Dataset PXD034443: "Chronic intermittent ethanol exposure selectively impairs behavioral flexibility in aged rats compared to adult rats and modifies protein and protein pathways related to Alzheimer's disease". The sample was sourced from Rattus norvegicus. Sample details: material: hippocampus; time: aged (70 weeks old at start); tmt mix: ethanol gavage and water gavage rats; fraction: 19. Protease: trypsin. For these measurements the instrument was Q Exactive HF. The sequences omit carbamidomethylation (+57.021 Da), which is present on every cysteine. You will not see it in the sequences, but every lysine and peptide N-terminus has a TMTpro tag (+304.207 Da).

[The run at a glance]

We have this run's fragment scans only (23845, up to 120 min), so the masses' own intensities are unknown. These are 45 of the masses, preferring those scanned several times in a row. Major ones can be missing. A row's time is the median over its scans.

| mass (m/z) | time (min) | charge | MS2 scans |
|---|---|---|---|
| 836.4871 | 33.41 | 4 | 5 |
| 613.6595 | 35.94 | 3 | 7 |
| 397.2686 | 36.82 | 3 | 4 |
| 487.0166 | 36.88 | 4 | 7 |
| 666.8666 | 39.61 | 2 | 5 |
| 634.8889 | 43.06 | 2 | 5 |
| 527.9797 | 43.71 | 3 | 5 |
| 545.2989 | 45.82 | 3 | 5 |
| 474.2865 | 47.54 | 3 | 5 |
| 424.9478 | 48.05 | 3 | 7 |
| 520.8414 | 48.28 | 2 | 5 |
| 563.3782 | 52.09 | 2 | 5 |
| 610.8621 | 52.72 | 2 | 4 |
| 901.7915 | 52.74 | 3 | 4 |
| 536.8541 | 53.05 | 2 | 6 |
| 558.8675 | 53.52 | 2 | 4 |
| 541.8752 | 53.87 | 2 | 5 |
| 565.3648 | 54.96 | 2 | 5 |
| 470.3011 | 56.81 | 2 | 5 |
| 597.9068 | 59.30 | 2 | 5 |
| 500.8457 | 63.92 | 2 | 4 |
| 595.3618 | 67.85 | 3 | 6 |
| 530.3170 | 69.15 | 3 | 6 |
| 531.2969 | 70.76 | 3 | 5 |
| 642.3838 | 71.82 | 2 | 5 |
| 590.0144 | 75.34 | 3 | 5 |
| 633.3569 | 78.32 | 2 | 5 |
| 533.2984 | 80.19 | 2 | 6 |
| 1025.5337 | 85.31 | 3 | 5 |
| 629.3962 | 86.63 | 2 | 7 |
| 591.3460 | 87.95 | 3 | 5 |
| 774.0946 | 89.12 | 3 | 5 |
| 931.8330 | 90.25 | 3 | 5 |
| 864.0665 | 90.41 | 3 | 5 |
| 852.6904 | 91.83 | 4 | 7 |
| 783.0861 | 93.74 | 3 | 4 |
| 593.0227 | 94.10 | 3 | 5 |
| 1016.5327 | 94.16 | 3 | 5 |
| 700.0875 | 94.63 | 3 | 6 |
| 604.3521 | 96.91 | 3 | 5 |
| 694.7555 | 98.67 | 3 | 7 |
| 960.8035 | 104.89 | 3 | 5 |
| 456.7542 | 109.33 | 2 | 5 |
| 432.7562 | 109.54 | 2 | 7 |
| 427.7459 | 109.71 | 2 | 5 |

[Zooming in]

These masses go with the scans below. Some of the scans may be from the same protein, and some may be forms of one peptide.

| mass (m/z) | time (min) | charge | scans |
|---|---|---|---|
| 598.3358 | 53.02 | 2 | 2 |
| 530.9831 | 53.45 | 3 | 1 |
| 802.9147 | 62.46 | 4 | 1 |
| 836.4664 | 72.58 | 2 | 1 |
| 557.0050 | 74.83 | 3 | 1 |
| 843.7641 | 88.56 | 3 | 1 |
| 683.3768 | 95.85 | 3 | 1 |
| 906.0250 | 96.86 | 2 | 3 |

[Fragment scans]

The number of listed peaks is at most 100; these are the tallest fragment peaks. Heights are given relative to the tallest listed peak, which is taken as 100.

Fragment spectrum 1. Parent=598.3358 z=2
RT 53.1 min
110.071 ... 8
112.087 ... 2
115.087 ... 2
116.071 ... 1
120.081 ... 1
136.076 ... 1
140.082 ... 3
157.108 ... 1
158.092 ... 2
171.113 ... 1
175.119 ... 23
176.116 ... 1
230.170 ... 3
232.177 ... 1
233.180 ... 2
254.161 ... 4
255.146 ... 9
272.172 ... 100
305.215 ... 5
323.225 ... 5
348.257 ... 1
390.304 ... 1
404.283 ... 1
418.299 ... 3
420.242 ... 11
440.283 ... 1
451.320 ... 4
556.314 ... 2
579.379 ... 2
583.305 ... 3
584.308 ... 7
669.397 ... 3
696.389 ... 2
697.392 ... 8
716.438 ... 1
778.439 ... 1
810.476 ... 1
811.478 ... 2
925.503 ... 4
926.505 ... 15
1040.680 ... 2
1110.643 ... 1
Top hit: DYIIDPR
Posterior probability: 0.95
Source protein: Neuronal cell adhesion molecule (Nrcam, P97686)
Explained peaks: y2 at 272.172; y1 at 175.119; b1 at 420.242; y2-NH3 at 255.146; intact tag at 305.215; y2-H2O at 254.161; b2 at 583.305; y1-NH3 at 158.092; Imm-R-NH3 at 112.087; b3 at 696.389; Imm-Y at 136.076; y1-H2O at 157.108

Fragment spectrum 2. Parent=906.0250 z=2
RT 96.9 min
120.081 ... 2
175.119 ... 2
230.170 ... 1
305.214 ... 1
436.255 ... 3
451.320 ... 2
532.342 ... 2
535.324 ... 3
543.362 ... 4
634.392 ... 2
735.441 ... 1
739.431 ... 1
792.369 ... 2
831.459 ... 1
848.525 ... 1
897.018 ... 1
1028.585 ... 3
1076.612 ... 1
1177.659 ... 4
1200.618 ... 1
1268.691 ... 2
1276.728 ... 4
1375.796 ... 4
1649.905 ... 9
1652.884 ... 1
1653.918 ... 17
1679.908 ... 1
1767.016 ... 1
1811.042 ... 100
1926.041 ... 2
Top hit: MVVTLTFGDVVAVR
Posterior probability: 0.99
Source protein: Fatty acid-binding protein, brain (Fabp7, P55051)
Explained peaks: parent at 1811.042; y11 at 1177.659; y5 at 543.362; y13 at 1375.796; y12 at 1276.728; b1 at 436.255; b2 at 535.324; y1 at 175.119; b3 at 634.392; b9 at 1268.691; Imm-F at 120.081; b4 at 735.441; parent-H2O++ at 897.018; y10 at 1076.612; intact tag at 305.214; b5 at 848.525

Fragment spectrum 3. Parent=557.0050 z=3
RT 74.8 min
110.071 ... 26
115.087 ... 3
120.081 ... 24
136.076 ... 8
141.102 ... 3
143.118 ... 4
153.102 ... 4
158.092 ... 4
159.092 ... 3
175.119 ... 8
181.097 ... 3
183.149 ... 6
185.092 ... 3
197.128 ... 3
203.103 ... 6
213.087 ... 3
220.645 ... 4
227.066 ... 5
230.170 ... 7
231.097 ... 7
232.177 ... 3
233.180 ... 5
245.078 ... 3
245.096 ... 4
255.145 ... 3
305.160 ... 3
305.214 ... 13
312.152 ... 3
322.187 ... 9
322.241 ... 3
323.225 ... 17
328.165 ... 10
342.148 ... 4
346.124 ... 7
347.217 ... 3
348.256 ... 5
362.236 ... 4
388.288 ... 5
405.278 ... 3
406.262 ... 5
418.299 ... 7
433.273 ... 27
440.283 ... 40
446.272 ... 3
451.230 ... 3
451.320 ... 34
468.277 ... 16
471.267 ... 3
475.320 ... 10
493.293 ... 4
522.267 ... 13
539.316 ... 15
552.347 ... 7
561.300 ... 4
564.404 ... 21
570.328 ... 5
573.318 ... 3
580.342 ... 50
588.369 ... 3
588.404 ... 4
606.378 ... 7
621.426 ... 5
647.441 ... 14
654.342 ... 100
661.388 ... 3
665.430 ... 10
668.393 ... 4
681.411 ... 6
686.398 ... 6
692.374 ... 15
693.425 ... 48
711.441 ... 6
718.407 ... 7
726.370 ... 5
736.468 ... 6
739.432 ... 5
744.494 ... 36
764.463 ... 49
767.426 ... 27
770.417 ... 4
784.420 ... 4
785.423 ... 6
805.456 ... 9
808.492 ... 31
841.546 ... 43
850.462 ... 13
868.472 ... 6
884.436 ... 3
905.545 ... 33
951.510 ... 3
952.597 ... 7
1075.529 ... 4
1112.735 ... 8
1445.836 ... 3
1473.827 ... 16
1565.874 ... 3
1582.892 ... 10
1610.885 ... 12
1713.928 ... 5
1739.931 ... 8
Top hit: QFLAPPM(ox)LK
Posterior probability: 0.99
Source protein: SH3 and multiple ankyrin repeat domains protein 2 (Shank2, Q9QX74)
Explained peaks: b2 at 580.342; b4 at 764.463; b3 at 693.425; y5-CH4SO at 841.546; y4-CH4SO at 744.494; y1 at 451.320; y5 at 905.545; y4 at 808.492; b1 at 433.273; Imm-F at 120.081; y2 at 564.404; y3-CH4SO at 647.441; intact tag at 305.214; a3 at 665.430; a2 at 552.347; a4 at 736.468; y3 at 711.441; int PPM(ox) at 342.148; a1 at 405.278

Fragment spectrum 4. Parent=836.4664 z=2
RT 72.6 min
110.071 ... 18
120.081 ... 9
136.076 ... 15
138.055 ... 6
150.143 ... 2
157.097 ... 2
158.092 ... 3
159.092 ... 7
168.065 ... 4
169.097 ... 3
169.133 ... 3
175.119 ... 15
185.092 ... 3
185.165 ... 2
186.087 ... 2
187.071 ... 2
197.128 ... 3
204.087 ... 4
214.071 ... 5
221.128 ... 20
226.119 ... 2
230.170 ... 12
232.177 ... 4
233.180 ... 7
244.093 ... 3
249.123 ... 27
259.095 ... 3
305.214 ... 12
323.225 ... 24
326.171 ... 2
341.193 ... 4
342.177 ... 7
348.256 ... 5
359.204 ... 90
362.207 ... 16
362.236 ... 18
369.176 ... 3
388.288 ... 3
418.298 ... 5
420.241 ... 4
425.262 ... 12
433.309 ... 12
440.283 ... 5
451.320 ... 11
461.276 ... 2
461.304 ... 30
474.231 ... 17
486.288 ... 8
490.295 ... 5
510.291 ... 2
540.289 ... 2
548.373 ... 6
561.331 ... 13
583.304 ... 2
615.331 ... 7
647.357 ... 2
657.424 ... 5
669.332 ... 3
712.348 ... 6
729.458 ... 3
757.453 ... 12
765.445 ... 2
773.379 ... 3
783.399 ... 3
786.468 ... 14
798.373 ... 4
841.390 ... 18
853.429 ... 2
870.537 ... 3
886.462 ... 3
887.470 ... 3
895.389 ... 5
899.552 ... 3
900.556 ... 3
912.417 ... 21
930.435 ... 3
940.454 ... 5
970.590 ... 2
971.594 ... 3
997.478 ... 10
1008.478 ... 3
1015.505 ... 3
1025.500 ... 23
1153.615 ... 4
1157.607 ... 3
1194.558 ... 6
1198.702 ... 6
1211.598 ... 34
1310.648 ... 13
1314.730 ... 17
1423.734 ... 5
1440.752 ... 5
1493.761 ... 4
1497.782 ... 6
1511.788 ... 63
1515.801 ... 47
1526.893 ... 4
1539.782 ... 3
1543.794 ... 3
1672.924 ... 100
Top hit: GVPVEIALDDPSR
Posterior probability: 0.99
Source protein: Neuronal cell adhesion molecule (Nrcam, P97686)
Explained peaks: y3 at 359.204; b2 at 461.304; b1 at 362.236; y4 at 474.231; y1 at 175.119; b5 at 786.468; intact tag at 305.214; a2 at 433.309; y3-NH3 at 342.177; b9 at 1198.702; b4 at 657.424; y3-H2O at 341.193; y9 at 1015.505; y8 isotope at 887.470; y8 at 886.462; y7 at 773.379; b6 at 899.552; y1-NH3 at 158.092; int PVE at 326.171; b7 at 970.590; int PVEIA at 510.291

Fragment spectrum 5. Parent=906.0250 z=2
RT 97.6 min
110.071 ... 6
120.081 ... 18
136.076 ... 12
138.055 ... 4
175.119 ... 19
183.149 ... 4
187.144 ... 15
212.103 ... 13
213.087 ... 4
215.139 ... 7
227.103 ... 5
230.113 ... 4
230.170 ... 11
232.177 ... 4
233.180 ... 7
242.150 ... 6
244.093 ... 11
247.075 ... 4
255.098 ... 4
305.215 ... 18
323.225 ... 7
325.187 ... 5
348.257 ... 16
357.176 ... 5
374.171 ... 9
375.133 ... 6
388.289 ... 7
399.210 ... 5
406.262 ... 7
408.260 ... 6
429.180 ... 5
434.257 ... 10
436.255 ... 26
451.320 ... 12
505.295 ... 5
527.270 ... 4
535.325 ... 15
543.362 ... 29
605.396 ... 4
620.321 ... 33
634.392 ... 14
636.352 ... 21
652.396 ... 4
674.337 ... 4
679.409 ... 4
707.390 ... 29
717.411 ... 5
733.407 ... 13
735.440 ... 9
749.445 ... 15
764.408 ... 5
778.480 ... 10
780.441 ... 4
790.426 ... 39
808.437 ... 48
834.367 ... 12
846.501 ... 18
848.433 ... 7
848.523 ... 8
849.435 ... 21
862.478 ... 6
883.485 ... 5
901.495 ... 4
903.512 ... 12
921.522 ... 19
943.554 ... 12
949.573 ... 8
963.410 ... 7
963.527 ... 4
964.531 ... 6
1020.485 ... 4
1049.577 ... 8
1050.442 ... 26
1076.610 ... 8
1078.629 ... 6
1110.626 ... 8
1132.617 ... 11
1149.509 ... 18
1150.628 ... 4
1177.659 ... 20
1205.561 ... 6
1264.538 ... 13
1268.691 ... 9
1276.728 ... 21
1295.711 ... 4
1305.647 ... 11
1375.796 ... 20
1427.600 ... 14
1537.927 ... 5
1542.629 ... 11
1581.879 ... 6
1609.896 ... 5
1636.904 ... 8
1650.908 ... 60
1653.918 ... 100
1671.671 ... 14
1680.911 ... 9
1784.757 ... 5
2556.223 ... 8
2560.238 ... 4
Same precursor as scan 2. Recurring here: that scan's b5, b9, y1, y5, y10, y11, y12 and y13.
Top hit: MVVTLTFGDVVAVR
Posterior probability: 0.99
Source protein: Fatty acid-binding protein, brain (Fabp7, P55051)
Explained peaks: y5 at 543.362; b1 at 436.255; y12 at 1276.728; y13 at 1375.796; y11 at 1177.659; y1 at 175.119; Imm-F at 120.081; intact tag at 305.215; b2 at 535.325; b3 at 634.392; b9 at 1268.691; b4 at 735.440; b6 at 949.573; b5 at 848.523; y10 at 1076.610; a1 at 408.260; y8 at 862.478; b7-H2O at 1078.629; y9 at 963.527
Looks chimeric with: TTEATLQTIQDMVTIEDYDVSECFQHSR (4+, m/z 906.18): y3 at 399.210; y4 at 527.270; b3 at 636.352; y5 at 674.337; b4 at 707.390; b5 at 808.437; y6 at 834.367; b6 at 921.522; y7 at 963.410; b7 at 1049.577; y8 at 1050.442; y9 at 1149.509; b8 at 1150.628; y10 at 1264.538; y11 at 1427.600; y12 at 1542.629; y13 at 1671.671; y14 at 1784.757

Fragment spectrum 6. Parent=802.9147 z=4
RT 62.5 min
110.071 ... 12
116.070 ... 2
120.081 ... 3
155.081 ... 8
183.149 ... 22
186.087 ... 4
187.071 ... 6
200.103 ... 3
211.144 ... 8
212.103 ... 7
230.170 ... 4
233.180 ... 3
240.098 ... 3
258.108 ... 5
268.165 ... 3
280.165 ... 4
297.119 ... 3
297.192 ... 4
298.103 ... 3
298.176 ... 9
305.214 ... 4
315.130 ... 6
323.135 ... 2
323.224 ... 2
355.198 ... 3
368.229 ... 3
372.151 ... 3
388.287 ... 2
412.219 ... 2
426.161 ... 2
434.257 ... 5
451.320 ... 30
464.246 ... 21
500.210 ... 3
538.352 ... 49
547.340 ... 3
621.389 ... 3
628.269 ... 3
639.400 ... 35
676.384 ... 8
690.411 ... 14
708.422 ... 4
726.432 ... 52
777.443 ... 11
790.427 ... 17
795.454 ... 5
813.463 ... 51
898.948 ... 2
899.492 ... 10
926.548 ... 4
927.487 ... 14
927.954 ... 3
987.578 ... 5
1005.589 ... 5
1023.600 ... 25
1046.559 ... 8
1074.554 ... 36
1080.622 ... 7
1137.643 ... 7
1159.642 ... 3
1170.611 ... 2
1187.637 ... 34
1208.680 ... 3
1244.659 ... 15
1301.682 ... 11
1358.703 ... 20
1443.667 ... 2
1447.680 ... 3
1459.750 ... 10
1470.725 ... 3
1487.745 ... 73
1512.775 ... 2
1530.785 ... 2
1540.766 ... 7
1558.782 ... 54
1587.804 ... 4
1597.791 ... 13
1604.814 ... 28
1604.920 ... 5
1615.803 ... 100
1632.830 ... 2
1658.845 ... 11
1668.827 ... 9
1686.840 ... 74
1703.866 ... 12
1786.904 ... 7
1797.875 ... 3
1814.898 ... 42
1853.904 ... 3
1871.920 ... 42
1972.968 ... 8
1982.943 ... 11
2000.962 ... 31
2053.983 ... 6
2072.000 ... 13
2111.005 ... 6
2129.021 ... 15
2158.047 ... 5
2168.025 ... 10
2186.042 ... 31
Top hit: ELENHFLGGGEAGAQGEAGGPLSSTSK
Posterior probability: 0.99
Source protein: SH3 and multiple ankyrin repeat domains protein 2 (Shank2, Q9QX74)
Explained peaks: b13 at 1615.803; b14 at 1686.840; b11 at 1487.745; b12 at 1558.782; y4 at 726.432; y5 at 813.463; y2 at 538.352; b15 at 1814.898; b16 at 1871.920; b6 at 1074.554; y3 at 639.400; b7 at 1187.637; b20 at 2186.042; b17 at 2000.962; y1 at 451.320; parent++ at 1604.814; y7 at 1023.600; int PL-CO at 183.149; b5++ at 464.246; b10 at 1358.703; b4 at 790.427; b8 at 1244.659; b19 at 2129.021; b5 at 927.487; b13-H2O at 1597.791; b18 at 2072.000; Imm-H at 110.071; b9 at 1301.682; a14 at 1658.845; b17-H2O at 1982.943; a11 at 1459.750; a5 at 899.492; b20-H2O at 2168.025; int PLS at 298.176; b14-H2O at 1668.827; a17 at 1972.968; a6 at 1046.559; int PL at 211.144; b3 at 676.384; int GP at 155.081; b12-H2O at 1540.766; int GGP at 212.103; y9 at 1137.643; a15 at 1786.904; y8 at 1080.622; int QGE at 315.130; b18-H2O at 2053.983; int GE at 187.071; b19-H2O at 2111.005; y5-H2O at 795.454; int GEA at 258.108; b1 at 434.257; a20 at 2158.047; y7-H2O at 1005.589; y6 at 926.548; int PLS-H2O at 280.165; a13 at 1587.804; intact tag at 305.214; y4-H2O at 708.422; int QG at 186.087; y3-H2O at 621.389; int QGE-H2O at 297.119; int AQ at 200.103; b16-H2O at 1853.904; a7 at 1159.642; b2 at 547.340; y10 at 1208.680; int GPL at 268.165; int GEA-H2O at 240.098; b11-NH3 at 1470.725; b15-NH3 at 1797.875; b16-NH3++ at 927.954; Imm-F at 120.081; int GPLS at 355.198; a12 at 1530.785; b15-H2O++ at 898.948; b7-NH3 at 1170.611

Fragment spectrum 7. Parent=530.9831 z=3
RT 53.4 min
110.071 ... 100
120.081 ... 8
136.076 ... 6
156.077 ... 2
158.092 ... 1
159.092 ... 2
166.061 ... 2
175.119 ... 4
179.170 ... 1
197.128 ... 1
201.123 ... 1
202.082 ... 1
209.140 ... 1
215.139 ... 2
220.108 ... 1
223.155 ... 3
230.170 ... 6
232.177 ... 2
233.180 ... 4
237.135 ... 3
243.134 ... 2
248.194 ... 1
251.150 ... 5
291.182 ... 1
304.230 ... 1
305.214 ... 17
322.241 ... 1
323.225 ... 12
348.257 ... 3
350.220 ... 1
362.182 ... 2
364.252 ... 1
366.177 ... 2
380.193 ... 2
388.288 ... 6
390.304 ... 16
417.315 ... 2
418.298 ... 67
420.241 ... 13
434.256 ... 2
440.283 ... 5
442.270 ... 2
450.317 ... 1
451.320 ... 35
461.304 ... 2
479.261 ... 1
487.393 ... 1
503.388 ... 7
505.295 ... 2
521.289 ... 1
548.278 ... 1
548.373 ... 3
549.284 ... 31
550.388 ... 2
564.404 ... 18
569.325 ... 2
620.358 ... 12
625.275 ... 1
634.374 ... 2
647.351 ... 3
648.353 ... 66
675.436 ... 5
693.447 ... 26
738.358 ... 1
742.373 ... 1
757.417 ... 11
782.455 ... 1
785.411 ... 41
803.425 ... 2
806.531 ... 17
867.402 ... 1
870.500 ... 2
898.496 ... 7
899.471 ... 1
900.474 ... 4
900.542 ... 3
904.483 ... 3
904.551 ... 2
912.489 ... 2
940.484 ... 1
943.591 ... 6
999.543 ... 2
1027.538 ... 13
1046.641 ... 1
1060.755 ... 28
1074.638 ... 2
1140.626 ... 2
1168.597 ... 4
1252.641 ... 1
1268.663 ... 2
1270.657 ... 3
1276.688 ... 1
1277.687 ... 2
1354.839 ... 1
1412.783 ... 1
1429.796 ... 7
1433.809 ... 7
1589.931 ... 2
Top hit: N(deam)EVHLEIK
Posterior probability: 0.99
Source protein: Neuronal cell adhesion molecule (Nrcam, P97686)
Explained peaks: Imm-H at 110.071; b3 at 648.353; b4 at 785.411; y1 at 451.320; b2 at 549.284; y3 at 693.447; y2 at 564.404; intact tag at 305.214; y4 at 806.531; b6 at 1027.538; b1 at 420.241; a3 at 620.358; a4 at 757.417; b5 at 898.496; y5 at 943.591; y3-H2O at 675.436; int HL at 251.150; int HL-CO at 223.155; int VH at 237.135; a6 at 999.543; int LE-CO at 215.139; a5 at 870.500; int LE at 243.134; int HLE at 380.193; int HLE-H2O at 362.182; int EVH at 366.177; b7 at 1140.626; int VH-CO at 209.140; a2 at 521.289; int EVHL at 479.261; int VHL at 350.220

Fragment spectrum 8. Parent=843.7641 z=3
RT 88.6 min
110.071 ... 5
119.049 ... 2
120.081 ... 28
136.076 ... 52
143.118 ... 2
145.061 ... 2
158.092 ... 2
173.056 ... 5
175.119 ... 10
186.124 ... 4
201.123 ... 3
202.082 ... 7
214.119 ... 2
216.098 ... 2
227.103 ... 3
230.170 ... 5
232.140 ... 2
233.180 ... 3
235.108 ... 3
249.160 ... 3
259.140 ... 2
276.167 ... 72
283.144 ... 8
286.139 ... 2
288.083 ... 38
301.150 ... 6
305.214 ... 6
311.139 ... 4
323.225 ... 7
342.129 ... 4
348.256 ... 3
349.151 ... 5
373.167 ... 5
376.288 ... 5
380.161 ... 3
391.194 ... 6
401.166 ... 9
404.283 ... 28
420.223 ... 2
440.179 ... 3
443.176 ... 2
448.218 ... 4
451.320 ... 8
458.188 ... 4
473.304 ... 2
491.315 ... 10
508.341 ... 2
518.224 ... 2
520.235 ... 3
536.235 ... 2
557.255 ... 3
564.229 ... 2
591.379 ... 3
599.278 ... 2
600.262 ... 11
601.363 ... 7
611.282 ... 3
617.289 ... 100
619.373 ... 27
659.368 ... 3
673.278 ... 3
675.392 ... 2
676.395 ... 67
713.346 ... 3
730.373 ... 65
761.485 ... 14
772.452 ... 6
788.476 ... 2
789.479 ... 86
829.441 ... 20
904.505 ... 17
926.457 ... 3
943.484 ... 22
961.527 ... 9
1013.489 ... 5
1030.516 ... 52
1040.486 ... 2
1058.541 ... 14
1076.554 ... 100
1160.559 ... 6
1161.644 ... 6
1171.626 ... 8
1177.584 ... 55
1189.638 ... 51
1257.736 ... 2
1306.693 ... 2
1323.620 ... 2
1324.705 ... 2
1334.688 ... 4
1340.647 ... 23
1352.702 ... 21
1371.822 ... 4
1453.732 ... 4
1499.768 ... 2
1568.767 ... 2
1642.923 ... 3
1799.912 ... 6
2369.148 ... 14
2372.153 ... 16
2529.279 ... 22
Top hit: VSQGLN(deam)GDLYFSNVLPEDTR
Posterior probability: 0.99
Source protein: Neuronal cell adhesion molecule (Nrcam, P97686)
Explained peaks: b8 at 1076.554; y5 at 617.289; b5 at 789.479; y2 at 276.167; b4 at 676.395; y6 at 730.373; y10 at 1177.584; y9 at 1030.516; Imm-Y at 136.076; b9 at 1189.638; int N(deam)GD at 288.083; b1 at 404.283; Imm-F at 120.081; b3 at 619.373; y11 at 1340.647; y8 at 943.484; parent at 2529.279; b10 at 1352.702; y7 at 829.441; b6 at 904.505; b8-H2O at 1058.541; a5 at 761.485; y5-NH3 at 600.262; b2 at 491.315; y1 at 175.119; int LN(deam)GD at 401.166; b7 at 961.527; b9-H2O at 1171.626; int YF-CO at 283.144; int SN at 202.082; b3-H2O at 601.363; y3 at 391.194; int SNV at 301.150; a9 at 1161.644; b14 at 1799.912; y10-NH3 at 1160.559; intact tag at 305.214; b5-NH3 at 772.452; int N(deam)G at 173.056; int FSN at 349.151; a1 at 376.288; y9-NH3 at 1013.489; int PED at 342.129; b10-H2O at 1334.688; int FSNV at 448.218; int YF at 311.139; int NV-CO at 186.124; y12 at 1453.732; y6-NH3 at 713.346; y8-NH3 at 926.457; b4-NH3 at 659.368; int FS at 235.108; y4 at 520.235; int PE at 227.103; a3 at 591.379; int N(deam)G-CO at 145.061; y2-NH3 at 259.140; b2-H2O at 473.304; b11 at 1499.768; int GLN(deam) at 286.139; int NV at 214.119; int SQ at 216.098; y1-NH3 at 158.092; int PEDT at 443.176; y11-NH3 at 1323.620; y13 at 1568.767; a10 at 1324.705; y5-H2O at 599.278

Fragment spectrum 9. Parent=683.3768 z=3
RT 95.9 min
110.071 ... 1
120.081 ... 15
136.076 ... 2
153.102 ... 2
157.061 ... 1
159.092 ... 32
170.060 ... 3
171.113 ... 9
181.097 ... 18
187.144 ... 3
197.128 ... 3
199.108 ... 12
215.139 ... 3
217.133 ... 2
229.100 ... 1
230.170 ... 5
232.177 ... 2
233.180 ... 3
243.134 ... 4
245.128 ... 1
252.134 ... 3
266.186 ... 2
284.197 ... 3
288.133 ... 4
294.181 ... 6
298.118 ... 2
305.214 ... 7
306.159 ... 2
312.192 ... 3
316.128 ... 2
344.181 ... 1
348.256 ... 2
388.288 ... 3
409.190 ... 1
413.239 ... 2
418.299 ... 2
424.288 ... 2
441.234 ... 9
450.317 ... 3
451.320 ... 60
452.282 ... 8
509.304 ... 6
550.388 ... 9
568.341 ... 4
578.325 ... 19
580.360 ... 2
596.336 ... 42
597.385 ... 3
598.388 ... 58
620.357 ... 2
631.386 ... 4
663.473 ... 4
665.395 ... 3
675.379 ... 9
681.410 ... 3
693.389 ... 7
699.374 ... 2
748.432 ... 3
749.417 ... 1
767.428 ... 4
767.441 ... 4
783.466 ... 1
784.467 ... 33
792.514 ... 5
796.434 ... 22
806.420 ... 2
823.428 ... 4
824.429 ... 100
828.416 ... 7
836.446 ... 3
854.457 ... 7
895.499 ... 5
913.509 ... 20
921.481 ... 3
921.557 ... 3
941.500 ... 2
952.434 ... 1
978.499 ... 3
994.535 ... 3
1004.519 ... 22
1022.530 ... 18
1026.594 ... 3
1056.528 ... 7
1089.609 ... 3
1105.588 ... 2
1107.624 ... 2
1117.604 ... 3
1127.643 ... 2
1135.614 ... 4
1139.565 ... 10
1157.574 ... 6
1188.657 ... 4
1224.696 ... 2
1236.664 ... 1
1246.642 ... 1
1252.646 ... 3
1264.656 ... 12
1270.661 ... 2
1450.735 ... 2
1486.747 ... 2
Top hit: FGSPMPTIEWFK
Posterior probability: 0.99
Source protein: Neuronal cell adhesion molecule (Nrcam, P97686)
Explained peaks: b5 at 824.429; y1 at 451.320; y2 at 598.388; b3 at 596.336; y3 at 784.467; Imm-W at 159.092; b7-H2O at 1004.519; a5 at 796.434; y4 at 913.509; b3-H2O at 578.325; int PT-H2O at 181.097; b7 at 1022.530; Imm-F at 120.081; int PT at 199.108; b9 at 1264.656; b4-H2O at 675.379; int PTIE at 441.234; int PT-CO at 171.113; b1 at 452.282; b4 at 693.389; intact tag at 305.214; int PTI-H2O at 294.181; b2 at 509.304; y4-H2O at 895.499; b8 at 1135.614; a3 at 568.341; int IE at 243.134; y3-NH3 at 767.441; int EW-CO at 288.133; y5 at 1026.594; int TI at 215.139; a4 at 665.395; int PTI at 312.192; a7 at 994.535; int TI-CO at 187.144; b8-H2O at 1117.604; int TI-H2O at 197.128; b6 at 921.481; int EW at 316.128; int EW-H2O at 298.118; a1 at 424.288; b10 at 1450.735; a8 at 1107.624; b5-H2O at 806.420; y7 at 1224.696; y6 at 1127.643; int TIE at 344.181; b9-H2O at 1246.642; a9 at 1236.664; int PM at 229.100

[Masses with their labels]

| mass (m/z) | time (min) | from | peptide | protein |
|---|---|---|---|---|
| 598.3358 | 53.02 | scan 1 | DYIIDPR | Nrcam |
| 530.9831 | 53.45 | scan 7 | N(deam)EVHLEIK | Nrcam |
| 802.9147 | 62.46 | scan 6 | ELENHFLGGGEAGAQGEAGGPLSSTSK | Shank2 |
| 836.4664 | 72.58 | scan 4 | GVPVEIALDDPSR | Nrcam |
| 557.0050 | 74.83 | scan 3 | QFLAPPM(ox)LK | Shank2 |
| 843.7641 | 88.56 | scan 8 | VSQGLN(deam)GDLYFSNVLPEDTR | Nrcam |
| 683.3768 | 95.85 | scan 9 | FGSPMPTIEWFK | Nrcam |
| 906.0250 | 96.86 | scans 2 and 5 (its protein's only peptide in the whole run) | MVVTLTFGDVVAVR | Fabp7 (rests on one peptide) |

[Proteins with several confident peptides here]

- Scans 1, 4, 7, 8 and 9: 5 peptides of Neuronal cell adhesion molecule (Nrcam, P97686). These scans cover residues 55-61, 194-213, 398-410, 479-490 and 536-543 of its 1214 residues.
- Scans 3 and 6: 2 peptides of SH3 and multiple ankyrin repeat domains protein 2 (Shank2, Q9QX74). These scans cover residues 491-499 and 777-803 of its 1474 residues.